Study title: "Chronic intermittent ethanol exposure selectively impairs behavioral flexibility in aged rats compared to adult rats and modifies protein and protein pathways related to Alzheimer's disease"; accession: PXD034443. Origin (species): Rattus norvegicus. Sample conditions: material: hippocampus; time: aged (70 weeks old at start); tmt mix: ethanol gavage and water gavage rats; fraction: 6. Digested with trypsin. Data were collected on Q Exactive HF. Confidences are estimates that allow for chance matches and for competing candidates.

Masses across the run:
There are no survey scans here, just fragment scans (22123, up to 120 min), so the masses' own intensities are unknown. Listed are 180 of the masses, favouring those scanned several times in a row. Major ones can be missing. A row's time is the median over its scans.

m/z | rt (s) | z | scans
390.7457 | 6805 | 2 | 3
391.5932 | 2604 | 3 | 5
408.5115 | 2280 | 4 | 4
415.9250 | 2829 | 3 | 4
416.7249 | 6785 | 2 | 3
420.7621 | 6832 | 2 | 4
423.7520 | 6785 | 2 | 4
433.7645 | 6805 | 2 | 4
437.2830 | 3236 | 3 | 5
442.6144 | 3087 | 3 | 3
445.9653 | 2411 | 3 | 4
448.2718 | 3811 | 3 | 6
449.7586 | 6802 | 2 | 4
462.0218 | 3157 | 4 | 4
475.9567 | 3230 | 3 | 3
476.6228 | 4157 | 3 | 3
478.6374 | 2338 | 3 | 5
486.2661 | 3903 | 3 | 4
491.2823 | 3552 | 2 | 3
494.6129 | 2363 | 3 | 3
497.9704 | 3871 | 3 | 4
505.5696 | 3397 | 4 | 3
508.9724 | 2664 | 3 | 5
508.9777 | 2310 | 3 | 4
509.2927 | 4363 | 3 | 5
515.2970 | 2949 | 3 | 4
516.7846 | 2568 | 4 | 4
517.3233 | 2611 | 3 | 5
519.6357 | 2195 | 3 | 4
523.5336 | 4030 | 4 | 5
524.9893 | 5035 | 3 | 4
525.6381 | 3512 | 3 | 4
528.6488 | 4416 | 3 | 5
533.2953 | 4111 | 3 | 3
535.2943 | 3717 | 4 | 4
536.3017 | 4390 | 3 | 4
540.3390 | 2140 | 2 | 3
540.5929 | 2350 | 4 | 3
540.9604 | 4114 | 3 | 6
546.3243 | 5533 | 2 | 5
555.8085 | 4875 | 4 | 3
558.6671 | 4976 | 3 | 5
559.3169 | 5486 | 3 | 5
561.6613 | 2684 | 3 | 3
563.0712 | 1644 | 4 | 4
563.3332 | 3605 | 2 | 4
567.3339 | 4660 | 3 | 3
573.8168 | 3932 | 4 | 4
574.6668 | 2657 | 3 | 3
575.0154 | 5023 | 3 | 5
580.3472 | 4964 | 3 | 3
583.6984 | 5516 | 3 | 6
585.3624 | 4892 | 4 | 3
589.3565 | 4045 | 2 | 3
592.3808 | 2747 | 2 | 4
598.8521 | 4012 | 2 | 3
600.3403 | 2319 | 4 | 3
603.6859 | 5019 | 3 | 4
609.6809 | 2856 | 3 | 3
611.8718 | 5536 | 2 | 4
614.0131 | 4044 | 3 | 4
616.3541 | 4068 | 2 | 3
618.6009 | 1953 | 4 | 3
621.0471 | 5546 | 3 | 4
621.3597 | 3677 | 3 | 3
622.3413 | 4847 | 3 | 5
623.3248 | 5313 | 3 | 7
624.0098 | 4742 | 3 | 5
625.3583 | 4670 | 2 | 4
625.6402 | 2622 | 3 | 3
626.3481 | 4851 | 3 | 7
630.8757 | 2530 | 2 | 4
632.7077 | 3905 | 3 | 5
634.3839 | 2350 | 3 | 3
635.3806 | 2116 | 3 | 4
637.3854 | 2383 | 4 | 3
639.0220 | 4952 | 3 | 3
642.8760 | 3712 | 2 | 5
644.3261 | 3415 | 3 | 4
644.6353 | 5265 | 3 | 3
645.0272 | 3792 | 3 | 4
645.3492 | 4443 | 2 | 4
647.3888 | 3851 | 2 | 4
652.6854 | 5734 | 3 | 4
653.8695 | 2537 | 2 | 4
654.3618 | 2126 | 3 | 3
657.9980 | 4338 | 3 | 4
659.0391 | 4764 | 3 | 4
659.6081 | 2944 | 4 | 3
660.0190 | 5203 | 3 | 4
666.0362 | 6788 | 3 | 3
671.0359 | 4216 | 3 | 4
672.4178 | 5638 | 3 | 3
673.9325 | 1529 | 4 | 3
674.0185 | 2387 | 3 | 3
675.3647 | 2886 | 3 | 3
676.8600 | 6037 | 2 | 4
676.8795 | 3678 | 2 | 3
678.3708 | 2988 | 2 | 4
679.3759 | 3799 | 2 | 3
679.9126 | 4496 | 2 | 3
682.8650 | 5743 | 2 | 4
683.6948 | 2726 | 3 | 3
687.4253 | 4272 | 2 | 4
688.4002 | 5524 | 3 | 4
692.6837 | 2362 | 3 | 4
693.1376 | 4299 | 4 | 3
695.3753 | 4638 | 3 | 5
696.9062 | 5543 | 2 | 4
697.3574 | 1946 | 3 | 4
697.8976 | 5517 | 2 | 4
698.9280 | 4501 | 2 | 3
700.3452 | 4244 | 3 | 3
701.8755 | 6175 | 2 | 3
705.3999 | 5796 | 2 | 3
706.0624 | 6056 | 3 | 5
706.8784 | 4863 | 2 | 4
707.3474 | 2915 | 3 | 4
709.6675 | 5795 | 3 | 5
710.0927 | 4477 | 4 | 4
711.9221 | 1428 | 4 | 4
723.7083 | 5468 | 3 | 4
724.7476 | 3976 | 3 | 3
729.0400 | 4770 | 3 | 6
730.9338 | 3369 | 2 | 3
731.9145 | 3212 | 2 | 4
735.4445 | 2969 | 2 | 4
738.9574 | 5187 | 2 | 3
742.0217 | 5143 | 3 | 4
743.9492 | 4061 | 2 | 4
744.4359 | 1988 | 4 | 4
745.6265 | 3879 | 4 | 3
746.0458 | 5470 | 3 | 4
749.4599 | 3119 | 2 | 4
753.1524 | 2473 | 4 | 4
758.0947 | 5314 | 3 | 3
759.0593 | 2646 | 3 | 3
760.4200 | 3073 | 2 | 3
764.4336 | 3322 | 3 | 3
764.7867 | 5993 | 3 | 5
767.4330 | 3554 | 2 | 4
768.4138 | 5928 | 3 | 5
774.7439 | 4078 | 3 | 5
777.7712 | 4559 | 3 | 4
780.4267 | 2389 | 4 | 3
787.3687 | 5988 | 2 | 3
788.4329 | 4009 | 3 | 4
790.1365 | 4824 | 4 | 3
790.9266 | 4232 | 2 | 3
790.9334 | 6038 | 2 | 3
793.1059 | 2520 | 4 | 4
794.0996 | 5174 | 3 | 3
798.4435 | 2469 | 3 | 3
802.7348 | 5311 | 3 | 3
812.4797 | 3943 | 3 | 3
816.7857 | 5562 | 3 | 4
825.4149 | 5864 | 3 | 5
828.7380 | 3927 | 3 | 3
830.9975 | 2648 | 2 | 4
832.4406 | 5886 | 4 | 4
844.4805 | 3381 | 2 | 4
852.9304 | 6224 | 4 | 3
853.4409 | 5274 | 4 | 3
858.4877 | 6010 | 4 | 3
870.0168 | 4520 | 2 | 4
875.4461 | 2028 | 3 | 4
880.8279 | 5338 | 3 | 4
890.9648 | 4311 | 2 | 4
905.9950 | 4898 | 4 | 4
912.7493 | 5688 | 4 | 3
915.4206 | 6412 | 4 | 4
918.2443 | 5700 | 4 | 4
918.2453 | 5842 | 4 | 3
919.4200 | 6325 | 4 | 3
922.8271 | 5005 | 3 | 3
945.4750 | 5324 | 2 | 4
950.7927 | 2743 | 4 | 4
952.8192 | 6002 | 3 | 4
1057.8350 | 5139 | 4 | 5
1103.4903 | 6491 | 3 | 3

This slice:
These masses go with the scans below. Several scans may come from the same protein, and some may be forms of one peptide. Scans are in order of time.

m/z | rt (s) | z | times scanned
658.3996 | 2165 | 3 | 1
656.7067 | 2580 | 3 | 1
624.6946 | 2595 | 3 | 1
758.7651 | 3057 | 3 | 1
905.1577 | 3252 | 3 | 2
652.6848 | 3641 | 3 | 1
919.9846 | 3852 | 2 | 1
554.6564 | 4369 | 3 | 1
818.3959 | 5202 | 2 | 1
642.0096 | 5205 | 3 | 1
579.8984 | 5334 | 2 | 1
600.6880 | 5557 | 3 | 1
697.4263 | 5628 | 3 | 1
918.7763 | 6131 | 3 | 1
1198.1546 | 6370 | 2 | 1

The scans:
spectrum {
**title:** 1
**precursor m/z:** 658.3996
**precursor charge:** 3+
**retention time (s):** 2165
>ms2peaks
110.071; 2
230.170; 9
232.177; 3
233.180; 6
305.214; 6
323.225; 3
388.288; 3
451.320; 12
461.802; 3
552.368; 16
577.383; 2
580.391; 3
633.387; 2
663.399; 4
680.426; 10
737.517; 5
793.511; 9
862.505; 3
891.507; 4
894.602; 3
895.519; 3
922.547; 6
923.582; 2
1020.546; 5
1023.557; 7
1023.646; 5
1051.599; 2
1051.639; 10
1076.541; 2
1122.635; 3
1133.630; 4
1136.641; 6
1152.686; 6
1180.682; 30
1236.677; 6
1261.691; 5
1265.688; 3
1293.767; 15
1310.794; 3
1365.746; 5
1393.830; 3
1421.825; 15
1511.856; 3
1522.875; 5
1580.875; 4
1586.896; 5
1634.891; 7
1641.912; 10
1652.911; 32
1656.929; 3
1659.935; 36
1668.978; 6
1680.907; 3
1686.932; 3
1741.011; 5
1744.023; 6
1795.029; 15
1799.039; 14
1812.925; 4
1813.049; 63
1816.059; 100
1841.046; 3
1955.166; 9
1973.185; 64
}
Putative IDs:
1. [TMTpro]-K[TMTpro]NAEELQTK[TMTpro], almost certain
From: Apolipoprotein A-IV (Apoa4, P02651)
Peak labels: cleaved tag (305.21); y1 (451.32); b3++ (461.80); y2 (552.37); y3-NH3 (663.40); y3 (680.43); b1 (737.52); y4 (793.51); a3 (894.60); y5 (922.55); a4 (1023.65); y6 (1051.60); b4 (1051.64); y7 (1122.64); a5 (1152.69); b5 (1180.68); y8 (1236.68); b6 (1293.77); a7 (1393.83); b7 (1421.83); b8 (1522.88); prec (1973.19)

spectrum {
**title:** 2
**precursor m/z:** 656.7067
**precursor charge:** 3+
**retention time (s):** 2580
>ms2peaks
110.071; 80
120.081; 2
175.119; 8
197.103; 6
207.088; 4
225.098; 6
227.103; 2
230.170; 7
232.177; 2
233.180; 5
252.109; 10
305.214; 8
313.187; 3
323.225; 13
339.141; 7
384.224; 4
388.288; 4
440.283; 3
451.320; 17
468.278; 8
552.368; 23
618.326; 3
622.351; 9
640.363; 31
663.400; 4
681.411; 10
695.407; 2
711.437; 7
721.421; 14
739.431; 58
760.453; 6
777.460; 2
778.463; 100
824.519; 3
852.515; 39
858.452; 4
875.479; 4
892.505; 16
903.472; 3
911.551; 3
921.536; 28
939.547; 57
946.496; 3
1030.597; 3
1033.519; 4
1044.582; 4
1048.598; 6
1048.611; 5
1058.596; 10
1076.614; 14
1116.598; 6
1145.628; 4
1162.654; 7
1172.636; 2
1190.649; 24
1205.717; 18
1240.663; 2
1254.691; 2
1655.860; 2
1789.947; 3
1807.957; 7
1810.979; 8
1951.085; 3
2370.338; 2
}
Putative IDs:
1. [TMTpro]-YATVISHNPETK[TMTpro], almost certain
From: Large ribosomal subunit protein uL2 (Rpl8, P62919)
Peak labels: imm H (110.07); internal-SH-CO (197.10); internal-SH-H2O (207.09); internal-SH (225.10); internal-PE (227.10); internal-HN (252.11); cleaved tag (305.21); internal-SHN (339.14); a1 (440.28); y1 (451.32); b1 (468.28); y2 (552.37); b3-H2O (622.35); b3 (640.36); y3-H2O (663.40); y3 (681.41); a4 (711.44); b4-H2O (721.42); b4 (739.43); y4-H2O (760.45); y4 (778.46); a5 (824.52); b5 (852.52); y5-NH3 (875.48); y5 (892.51); a6 (911.55); b6-H2O (921.54); b6 (939.55); a7 (1048.61); b7-H2O (1058.60); b7 (1076.61); y7 (1116.60); a8 (1162.65); b8-H2O (1172.64); b8 (1190.65)

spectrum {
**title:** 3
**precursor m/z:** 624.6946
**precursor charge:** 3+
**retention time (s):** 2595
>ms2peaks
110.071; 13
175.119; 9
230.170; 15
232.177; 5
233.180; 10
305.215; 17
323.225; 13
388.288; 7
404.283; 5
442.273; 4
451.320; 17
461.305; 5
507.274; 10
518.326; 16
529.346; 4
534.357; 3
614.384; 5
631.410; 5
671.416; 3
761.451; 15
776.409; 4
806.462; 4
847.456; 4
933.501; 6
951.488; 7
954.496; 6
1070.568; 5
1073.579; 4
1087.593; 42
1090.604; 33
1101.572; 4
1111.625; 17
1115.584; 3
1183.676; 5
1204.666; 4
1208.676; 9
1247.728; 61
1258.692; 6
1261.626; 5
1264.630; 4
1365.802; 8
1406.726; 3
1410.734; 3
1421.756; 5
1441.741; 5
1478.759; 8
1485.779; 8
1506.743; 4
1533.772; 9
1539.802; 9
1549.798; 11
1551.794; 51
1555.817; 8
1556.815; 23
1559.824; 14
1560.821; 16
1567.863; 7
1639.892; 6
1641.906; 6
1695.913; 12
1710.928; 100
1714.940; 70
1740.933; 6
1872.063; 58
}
Putative IDs:
1. [TMTpro]-SDK[TMTpro]GDFYK[TMTpro], highly likely
From: Exocyst complex component 1 (Exoc1, A0A8I5ZLJ5)
Peak labels: cleaved tag (305.22); y1 (451.32); b2 (507.27); y2 (614.38); y3 (761.45); y5 (933.50); b5 (1111.63); b6 (1258.69); y6 (1365.80); b7 (1421.76); prec (1872.06)

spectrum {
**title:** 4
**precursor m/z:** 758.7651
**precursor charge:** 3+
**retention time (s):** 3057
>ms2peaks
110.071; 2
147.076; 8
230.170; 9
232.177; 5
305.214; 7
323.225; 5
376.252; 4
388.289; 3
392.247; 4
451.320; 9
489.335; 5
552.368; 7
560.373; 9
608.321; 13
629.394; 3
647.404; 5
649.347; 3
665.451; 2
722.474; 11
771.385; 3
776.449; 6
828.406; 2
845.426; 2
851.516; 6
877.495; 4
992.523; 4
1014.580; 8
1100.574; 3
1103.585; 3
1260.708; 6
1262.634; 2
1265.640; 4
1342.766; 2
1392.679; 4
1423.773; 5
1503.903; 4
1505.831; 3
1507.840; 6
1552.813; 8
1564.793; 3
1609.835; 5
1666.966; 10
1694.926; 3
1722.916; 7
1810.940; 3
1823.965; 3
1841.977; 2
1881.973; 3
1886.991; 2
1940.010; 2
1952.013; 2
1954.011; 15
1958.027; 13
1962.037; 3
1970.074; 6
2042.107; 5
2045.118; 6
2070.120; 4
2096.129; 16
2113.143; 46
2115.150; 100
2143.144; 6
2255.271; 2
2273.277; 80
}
Putative IDs:
1. [TMTpro]-STDYGK[TMTpro]YEGLTK[TMTpro], almost certain
From: Exocyst complex component 1 (Exoc1, A0A8I5ZLJ5)
Peak labels: cleaved tag (305.21); b1 (392.25); y1 (451.32); y2 (552.37); b3 (608.32); y3 (665.45); y4 (722.47); b4 (771.39); b5 (828.41); y5 (851.52); y6 (1014.58); b6 (1260.71); b7 (1423.77); y8 (1503.90); b8 (1552.81); b9 (1609.84); y9 (1666.97); a10 (1694.93); b10 (1722.92); b11 (1823.97)

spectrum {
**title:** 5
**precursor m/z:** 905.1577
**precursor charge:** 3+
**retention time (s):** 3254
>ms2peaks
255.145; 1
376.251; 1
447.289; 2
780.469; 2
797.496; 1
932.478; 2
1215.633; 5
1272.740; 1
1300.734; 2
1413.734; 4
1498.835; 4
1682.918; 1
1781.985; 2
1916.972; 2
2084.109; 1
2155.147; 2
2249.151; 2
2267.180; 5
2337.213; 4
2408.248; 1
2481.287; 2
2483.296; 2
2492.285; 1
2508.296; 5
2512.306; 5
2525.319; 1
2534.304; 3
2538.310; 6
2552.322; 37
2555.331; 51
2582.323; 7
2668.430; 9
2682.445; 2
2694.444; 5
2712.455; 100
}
Putative IDs:
1. [TMTpro]-AAPPRPGTFTPTPSVSSQALSSPR, highly likely
From: Endothelial cell-selective adhesion molecule (Esam, Q6AYD4)
Peak labels: y2-NH3 (255.15); b1 (376.25); b2 (447.29); b5-NH3 (780.47); b5 (797.50); y9 (932.48); y12 (1215.63); a10 (1272.74); b10 (1300.73); y14 (1413.73); b12 (1498.84); b14 (1682.92); b15 (1781.99); y19 (1916.97); b18 (2084.11); b19 (2155.15); y22-H2O (2249.15); y22 (2267.18)

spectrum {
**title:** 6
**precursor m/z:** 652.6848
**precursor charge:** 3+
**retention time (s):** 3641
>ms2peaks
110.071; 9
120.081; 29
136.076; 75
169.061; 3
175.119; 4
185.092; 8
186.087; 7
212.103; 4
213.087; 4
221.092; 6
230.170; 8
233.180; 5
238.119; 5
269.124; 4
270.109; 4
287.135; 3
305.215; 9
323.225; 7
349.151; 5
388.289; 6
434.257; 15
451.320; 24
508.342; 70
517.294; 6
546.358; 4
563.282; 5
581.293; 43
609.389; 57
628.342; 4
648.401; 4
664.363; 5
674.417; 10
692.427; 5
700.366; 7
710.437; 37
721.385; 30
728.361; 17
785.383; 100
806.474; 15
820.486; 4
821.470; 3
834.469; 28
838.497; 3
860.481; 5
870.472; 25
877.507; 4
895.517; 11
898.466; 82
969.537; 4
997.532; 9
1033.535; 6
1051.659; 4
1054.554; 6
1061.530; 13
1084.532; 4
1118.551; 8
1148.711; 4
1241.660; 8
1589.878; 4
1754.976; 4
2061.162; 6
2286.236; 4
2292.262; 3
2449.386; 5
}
Putative IDs:
1. [TMTpro]-EM[Oxidation]FGLYGQTTGK[TMTpro], almost certain
From: Small COPII coat GTPase SAR1B (Sar1b, Q5HZY2)
Peak labels: imm F (120.08); imm Y (136.08); internal-GQ (186.09); internal-YG (221.09); internal-GQT-H2O (269.12); internal-GQT (287.14); cleaved tag (305.22); internal-YGQ (349.15); b1 (434.26); y1 (451.32); y2 (508.34); b2-CH4SO (517.29); b2-H2O (563.28); b2 (581.29); y3 (609.39); b3-CH4SO (664.36); y4-H2O (692.43); a3 (700.37); y4 (710.44); b4-CH4SO (721.39); b3 (728.36); b4 (785.38); y5-H2O (820.49); y5-NH3 (821.47); b5-CH4SO (834.47); y5 (838.50); a5 (870.47); y6-H2O (877.51); y6 (895.52); b5 (898.47); b6-CH4SO (997.53); a6 (1033.54); b7-CH4SO (1054.55); b6 (1061.53); b7 (1118.55)

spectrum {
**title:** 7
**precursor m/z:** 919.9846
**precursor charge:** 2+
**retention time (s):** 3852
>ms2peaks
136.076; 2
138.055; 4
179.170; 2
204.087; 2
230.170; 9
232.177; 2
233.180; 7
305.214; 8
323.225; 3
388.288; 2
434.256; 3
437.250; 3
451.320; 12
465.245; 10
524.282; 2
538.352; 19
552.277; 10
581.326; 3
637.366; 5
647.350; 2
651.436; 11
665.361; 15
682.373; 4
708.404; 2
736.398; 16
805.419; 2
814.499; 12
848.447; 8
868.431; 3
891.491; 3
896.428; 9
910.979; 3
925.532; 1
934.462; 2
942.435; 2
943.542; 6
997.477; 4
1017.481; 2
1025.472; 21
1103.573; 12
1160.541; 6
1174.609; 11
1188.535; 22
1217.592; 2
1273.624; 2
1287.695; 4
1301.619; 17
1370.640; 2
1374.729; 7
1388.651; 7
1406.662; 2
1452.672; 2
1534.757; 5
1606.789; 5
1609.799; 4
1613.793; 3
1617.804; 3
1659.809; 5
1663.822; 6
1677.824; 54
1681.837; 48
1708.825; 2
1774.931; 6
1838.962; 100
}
Putative IDs:
1. [TMTpro]-C[Carbamidomethyl]SLAC[Carbamidomethyl]EYLSK[TMTpro], almost certain
From: Synaptic vesicle 2-related protein (Svop, Q9Z2I7)
Peak labels: imm Y (136.08); cleaved tag (305.21); a1 (437.25); y1 (451.32); b1 (465.25); a2 (524.28); y2 (538.35); b2 (552.28); a3 (637.37); b3-H2O (647.35); y3 (651.44); b3 (665.36); a4 (708.40); b4 (736.40); y4 (814.50); a5 (868.43); b5 (896.43); prec-H2O++ (910.98); y5-H2O (925.53); y5 (943.54); a6 (997.48); b6 (1025.47); y6 (1103.57); a7 (1160.54); y7 (1174.61); b7 (1188.54); a8 (1273.62); y8 (1287.70); b8 (1301.62); b9-H2O (1370.64); y9 (1374.73); b9 (1388.65); prec (1838.96)

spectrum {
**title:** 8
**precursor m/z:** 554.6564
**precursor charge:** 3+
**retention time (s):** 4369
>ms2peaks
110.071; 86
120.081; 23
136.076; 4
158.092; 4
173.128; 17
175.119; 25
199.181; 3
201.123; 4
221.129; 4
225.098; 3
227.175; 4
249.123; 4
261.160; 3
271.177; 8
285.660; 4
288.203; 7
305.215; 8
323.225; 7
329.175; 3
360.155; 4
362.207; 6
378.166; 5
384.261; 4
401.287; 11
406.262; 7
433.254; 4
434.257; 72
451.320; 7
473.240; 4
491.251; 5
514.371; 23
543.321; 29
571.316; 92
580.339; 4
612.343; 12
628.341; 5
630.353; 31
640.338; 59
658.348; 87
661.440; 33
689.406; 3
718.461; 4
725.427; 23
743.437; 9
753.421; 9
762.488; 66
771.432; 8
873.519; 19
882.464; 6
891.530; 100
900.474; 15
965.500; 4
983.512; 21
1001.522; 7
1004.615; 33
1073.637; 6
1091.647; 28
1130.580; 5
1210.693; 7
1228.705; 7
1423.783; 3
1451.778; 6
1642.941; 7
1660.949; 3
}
Putative IDs:
1. [TMTpro]-EHSIETFLILR, almost certain
From: Adenylate cyclase type 5 (Adcy5, Q04400)
Peak labels: imm H (110.07); imm F (120.08); y1-NH3 (158.09); internal-SI-CO (173.13); y1 (175.12); internal-LI-CO (199.18); internal-SI (201.12); internal-TF-CO (221.13); internal-HS (225.10); internal-LI (227.18); internal-TF (249.12); internal-FL (261.16); y2-NH3 (271.18); y2 (288.20); cleaved tag (305.22); internal-ETF-H2O (360.16); internal-TFL (362.21); internal-ETF (378.17); y3-NH3 (384.26); y3 (401.29); a1 (406.26); b1 (434.26); internal-IETF (491.25); y4 (514.37); a2 (543.32); b2 (571.32); a3 (630.35); b3-H2O (640.34); b3 (658.35); y5 (661.44); a4 (743.44); b4-H2O (753.42); y6 (762.49); b4 (771.43); y7-H2O (873.52); b5-H2O (882.46); y7 (891.53); b5 (900.47); b6-H2O (983.51); b6 (1001.52); y8 (1004.62); y9-H2O (1073.64); y9 (1091.65); b7-H2O (1130.58); y10-H2O (1210.69); y10 (1228.71)

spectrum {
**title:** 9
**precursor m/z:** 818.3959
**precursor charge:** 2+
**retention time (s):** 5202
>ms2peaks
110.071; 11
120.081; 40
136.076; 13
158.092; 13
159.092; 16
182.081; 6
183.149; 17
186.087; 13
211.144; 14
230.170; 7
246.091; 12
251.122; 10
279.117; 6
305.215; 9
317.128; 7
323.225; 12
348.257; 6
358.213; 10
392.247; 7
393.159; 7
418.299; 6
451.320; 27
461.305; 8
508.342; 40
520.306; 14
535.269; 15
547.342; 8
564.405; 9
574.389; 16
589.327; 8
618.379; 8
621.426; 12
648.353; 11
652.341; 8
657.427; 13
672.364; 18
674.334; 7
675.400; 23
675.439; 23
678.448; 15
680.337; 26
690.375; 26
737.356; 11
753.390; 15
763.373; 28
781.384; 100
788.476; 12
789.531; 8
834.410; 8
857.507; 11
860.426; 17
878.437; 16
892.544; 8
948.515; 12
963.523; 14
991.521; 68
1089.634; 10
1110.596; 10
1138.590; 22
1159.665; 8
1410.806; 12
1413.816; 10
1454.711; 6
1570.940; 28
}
Putative IDs:
1. [TMTpro]-SQC[Carbamidomethyl]TPLFMNAY, almost certain
From: Methylthioribulose-1-phosphate dehydratase (Apip, D3ZUI1)
Peak labels: imm F (120.08); imm Y (136.08); y1 (182.08); cleaved tag (305.22); internal-MNA (317.13); internal-PLF (358.21); b1 (392.25); internal-FMN (393.16); b2 (520.31); a3 (652.34); internal-PLFMNA (674.33); b3 (680.34); a4 (753.39); b4-H2O (763.37); b4 (781.38); b5-H2O (860.43); b5 (878.44); a6 (963.52); b6 (991.52); a7 (1110.60); b7 (1138.59); b10 (1454.71)

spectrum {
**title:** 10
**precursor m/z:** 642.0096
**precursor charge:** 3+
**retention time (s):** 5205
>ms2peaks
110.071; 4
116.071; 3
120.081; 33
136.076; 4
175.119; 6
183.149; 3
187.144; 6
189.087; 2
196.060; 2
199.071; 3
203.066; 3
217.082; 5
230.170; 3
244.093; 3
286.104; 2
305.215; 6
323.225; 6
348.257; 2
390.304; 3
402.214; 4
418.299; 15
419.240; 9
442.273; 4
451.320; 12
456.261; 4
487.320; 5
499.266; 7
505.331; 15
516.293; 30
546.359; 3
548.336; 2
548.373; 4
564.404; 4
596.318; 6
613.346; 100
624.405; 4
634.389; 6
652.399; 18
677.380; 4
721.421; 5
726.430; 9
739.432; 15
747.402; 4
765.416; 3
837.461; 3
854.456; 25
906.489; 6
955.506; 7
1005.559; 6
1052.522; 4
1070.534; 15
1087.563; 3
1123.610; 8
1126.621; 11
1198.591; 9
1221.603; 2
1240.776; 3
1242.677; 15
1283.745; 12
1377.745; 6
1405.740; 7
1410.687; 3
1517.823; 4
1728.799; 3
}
Putative IDs:
1. [TMTpro]-ISFSDTDQLPPPFR, almost certain
From: Vacuolar protein sorting 13 homolog D (Vps13d, A0A8I6GHP9)
Peak labels: imm F (120.08); y1 (175.12); internal-DT-CO (189.09); internal-DT-H2O (199.07); internal-SD (203.07); internal-DT (217.08); internal-DQ (244.09); cleaved tag (305.22); a1 (390.30); y3-NH3 (402.21); b1 (418.30); y3 (419.24); b2-H2O (487.32); y4-NH3 (499.27); b2 (505.33); y4 (516.29); y5-NH3 (596.32); y5 (613.35); a3 (624.41); b3-H2O (634.39); b3 (652.40); b4-H2O (721.42); y6 (726.43); b4 (739.43); y7-NH3 (837.46); b5 (854.46); b6 (955.51); b7-H2O (1052.52); b7 (1070.53); b8 (1198.59)

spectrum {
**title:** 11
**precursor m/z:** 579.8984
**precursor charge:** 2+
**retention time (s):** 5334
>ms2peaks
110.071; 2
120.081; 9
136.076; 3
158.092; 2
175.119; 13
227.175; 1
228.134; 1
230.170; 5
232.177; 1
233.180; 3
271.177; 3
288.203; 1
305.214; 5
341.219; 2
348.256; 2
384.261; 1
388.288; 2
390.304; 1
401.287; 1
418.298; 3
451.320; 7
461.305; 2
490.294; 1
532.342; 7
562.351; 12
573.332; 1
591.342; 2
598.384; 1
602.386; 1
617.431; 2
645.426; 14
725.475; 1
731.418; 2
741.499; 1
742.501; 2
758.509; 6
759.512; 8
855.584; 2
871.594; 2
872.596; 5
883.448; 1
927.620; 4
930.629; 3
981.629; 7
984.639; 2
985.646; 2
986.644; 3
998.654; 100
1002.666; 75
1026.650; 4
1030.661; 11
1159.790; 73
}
Putative IDs:
1. [TMTpro]-LNLLLLR, highly likely
2. [TMTpro]-LNLILLR, less likely
From: Vacuolar protein sorting 13 homolog D (Vps13d, A0A8I6GHP9)
Peak labels for the leading candidate: y1-NH3 (158.09); y1 (175.12); y2-NH3 (271.18); y2 (288.20); cleaved tag (305.21); y3-NH3 (384.26); a1 (390.30); y3 (401.29); b1 (418.30); b2 (532.34); a3 (617.43); b3 (645.43); y6 (741.50); b4 (758.51); b5 (871.59)

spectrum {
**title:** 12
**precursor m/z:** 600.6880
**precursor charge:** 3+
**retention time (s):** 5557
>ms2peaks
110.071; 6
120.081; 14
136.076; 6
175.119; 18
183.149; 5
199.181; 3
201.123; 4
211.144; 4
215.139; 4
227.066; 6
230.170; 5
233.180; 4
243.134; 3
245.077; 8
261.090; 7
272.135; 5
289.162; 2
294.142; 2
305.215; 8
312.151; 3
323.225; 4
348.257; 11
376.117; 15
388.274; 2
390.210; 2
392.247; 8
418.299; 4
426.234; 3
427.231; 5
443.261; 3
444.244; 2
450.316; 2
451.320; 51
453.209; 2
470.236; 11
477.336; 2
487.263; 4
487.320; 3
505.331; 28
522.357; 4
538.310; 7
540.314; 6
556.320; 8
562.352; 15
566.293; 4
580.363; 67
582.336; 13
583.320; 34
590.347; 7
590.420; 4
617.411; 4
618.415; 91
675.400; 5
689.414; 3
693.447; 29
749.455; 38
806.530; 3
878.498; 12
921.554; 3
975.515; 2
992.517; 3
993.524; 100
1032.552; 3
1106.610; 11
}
Putative IDs:
1. [TMTpro]-SLLMEDLLEK[TMTpro] at M+1, almost certain
From: Vacuolar protein sorting 13 homolog D (Vps13d, A0A8I6GHP9)
Peak labels: internal-LE-CO (215.14); internal-ED-H2O (227.07); internal-LE (243.13); internal-ED (245.08); internal-ME (261.09); cleaved tag (305.22); internal-MED (376.12); b1 (392.25); y1 (451.32); a2 (477.34); b2-H2O (487.32); b2 (505.33); y2-H2O (562.35); y2 (580.36); a3 (590.42); b3 (618.42); y3 (693.45); b4 (749.46); y4 (806.53); b5 (878.50); y5 (921.55); b6-H2O (975.52); b6 (993.52); b7 (1106.61)

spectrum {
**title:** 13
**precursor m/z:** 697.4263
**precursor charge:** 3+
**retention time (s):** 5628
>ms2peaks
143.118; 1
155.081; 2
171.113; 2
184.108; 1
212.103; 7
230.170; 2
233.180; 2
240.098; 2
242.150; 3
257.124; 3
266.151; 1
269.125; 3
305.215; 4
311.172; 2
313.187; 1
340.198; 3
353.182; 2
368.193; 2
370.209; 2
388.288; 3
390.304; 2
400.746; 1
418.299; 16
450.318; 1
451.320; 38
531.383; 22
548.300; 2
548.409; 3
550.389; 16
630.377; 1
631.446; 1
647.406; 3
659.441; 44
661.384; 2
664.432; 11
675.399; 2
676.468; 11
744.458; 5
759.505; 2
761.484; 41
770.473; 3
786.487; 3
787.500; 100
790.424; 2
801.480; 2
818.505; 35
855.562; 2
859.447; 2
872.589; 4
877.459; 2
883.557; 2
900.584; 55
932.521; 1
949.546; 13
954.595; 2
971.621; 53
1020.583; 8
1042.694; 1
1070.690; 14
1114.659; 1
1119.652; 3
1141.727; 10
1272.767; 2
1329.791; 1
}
Putative IDs:
1. [TMTpro]-ILQQLAVAMGPNVK[TMTpro], almost certain
From: Cytoskeleton-associated protein 5 (Ckap5, A0A8I6ALB1)
Peak labels: internal-AV-CO (143.12); internal-GP (155.08); internal-AV (171.11); internal-PN-CO (184.11); internal-PN (212.10); internal-LQ (242.15); internal-QQ (257.12); internal-GPN (269.13); cleaved tag (305.22); internal-PNV (311.17); internal-QLA (313.19); internal-GPNV (368.19); internal-LQQ (370.21); a1 (390.30); b1 (418.30); y1 (451.32); b2 (531.38); y2 (550.39); a3 (631.45); y3-NH3 (647.41); b3 (659.44); y3 (664.43); y4-NH3 (744.46); a4 (759.51); y4 (761.48); b4-NH3 (770.47); b4 (787.50); y5-NH3 (801.48); y5 (818.51); a5 (872.59); b5-NH3 (883.56); b5 (900.58); y6-NH3 (932.52); y6 (949.55); b6-NH3 (954.60); b6 (971.62); y7 (1020.58); a7 (1042.69); b7 (1070.69); y8 (1119.65); b8 (1141.73); b9 (1272.77); b10 (1329.79)

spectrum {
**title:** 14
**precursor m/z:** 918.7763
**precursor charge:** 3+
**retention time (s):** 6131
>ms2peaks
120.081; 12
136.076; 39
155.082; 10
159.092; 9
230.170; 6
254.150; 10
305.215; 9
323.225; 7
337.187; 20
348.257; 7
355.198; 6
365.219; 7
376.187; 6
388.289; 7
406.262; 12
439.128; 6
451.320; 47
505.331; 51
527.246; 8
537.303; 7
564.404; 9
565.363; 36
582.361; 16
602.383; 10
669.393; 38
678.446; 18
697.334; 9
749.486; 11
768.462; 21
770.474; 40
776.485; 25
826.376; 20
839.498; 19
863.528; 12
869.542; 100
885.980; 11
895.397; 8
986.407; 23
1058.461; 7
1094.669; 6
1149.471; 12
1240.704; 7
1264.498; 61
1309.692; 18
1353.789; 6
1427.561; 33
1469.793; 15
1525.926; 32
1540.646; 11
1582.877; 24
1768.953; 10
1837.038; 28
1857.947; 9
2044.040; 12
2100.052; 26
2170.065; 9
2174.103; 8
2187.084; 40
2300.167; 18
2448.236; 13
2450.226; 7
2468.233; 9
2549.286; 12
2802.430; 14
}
Putative IDs:
1. [TMTpro]-TMC[Carbamidomethyl]EC[Carbamidomethyl]YDYLFDIAVSMK[TMTpro], almost certain
From: Methylthioribulose-1-phosphate dehydratase (Apip, D3ZUI1)
Peak labels: imm F (120.08); imm Y (136.08); cleaved tag (305.22); internal-LFD (376.19); b1 (406.26); internal-C[Carbamidomethyl]YD (439.13); y1 (451.32); b2 (537.30); y2 (582.36); y3 (669.39); b3 (697.33); y4 (768.46); b4 (826.38); y5 (839.50); b5 (986.41); b6 (1149.47); b7 (1264.50); b8 (1427.56); b9 (1540.65)

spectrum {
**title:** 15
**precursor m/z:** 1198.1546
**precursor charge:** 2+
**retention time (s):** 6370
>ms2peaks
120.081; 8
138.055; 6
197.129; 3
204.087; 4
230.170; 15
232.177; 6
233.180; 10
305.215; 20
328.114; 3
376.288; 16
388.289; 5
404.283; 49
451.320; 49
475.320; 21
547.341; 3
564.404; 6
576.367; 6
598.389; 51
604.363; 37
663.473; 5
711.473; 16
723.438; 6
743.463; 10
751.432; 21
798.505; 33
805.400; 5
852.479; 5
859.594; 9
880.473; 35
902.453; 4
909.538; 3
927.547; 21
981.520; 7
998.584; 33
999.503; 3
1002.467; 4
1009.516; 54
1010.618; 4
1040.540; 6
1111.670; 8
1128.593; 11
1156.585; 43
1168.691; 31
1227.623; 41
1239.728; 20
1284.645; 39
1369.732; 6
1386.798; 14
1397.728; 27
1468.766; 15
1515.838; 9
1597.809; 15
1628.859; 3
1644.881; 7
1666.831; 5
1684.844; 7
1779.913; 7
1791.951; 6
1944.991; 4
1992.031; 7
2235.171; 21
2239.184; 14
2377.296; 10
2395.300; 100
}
Putative IDs:
1. [TMTpro]-VAEFEEFAGLAESIFK[TMTpro], almost certain
From: Exocyst complex component 1 (Exoc1, A0A8I5ZLJ5)
Peak labels: imm F (120.08); cleaved tag (305.22); a1 (376.29); b1 (404.28); y1 (451.32); b2 (475.32); a3 (576.37); y2 (598.39); b3 (604.36); y3 (711.47); a4 (723.44); b4 (751.43); y4 (798.51); a5 (852.48); b5 (880.47); y5-H2O (909.54); y5 (927.55); a6 (981.52); y6 (998.58); b6 (1009.52); y7 (1111.67); a7 (1128.59); b7 (1156.59); y8 (1168.69); b8 (1227.62); y9 (1239.73); b9 (1284.65); a10 (1369.73); y10 (1386.80); b10 (1397.73); b11 (1468.77); y11 (1515.84); b12 (1597.81); y12 (1644.88); b13-H2O (1666.83); b13 (1684.84); b14-H2O (1779.91); y13 (1791.95); b15 (1944.99); y15 (1992.03); prec (2395.30)

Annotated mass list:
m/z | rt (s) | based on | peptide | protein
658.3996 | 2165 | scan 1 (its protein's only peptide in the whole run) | [TMTpro]-K[TMTpro]NAEELQTK[TMTpro] | Apoa4 (rests on one peptide)
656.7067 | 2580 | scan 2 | [TMTpro]-YATVISHNPETK[TMTpro] | Rpl8
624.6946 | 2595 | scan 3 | [TMTpro]-SDK[TMTpro]GDFYK[TMTpro] | Exoc1
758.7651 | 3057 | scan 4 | [TMTpro]-STDYGK[TMTpro]YEGLTK[TMTpro] | Exoc1
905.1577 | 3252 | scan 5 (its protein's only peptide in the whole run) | [TMTpro]-AAPPRPGTFTPTPSVSSQALSSPR | Esam (rests on one peptide)
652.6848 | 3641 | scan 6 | [TMTpro]-EM[Oxidation]FGLYGQTTGK[TMTpro] | Sar1b
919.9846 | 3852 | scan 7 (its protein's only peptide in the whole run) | [TMTpro]-C[Carbamidomethyl]SLAC[Carbamidomethyl]EYLSK[TMTpro] | Svop (rests on one peptide)
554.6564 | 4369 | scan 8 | [TMTpro]-EHSIETFLILR | Adcy5
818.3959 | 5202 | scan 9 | [TMTpro]-SQC[Carbamidomethyl]TPLFMNAY | Apip
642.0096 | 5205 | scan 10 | [TMTpro]-ISFSDTDQLPPPFR | Vps13d
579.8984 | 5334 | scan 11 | [TMTpro]-LNLLLLR | Vps13d
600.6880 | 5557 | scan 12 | [TMTpro]-SLLMEDLLEK[TMTpro] at M+1 | Vps13d
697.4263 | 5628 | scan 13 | [TMTpro]-ILQQLAVAMGPNVK[TMTpro] | Ckap5
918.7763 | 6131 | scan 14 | [TMTpro]-TMC[Carbamidomethyl]EC[Carbamidomethyl]YDYLFDIAVSMK[TMTpro] | Apip
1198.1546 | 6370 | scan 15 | [TMTpro]-VAEFEEFAGLAESIFK[TMTpro] | Exoc1

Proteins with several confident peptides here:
- Scans 3, 4 and 15: 3 peptides of Exocyst complex component 1 (Exoc1, A0A8I5ZLJ5). These scans cover residues 58-65, 422-433 and 700-715 of its 919 residues.
- Scans 9 and 14: 2 peptides of Methylthioribulose-1-phosphate dehydratase (Apip, D3ZUI1). These scans cover residues 94-104 and 208-224 of its 241 residues.
- Scans 10, 11 and 12: 3 peptides of Vacuolar protein sorting 13 homolog D (Vps13d, A0A8I6GHP9). These scans cover residues 1175-1181, 1672-1681 and 3506-3519 of its 4390 residues.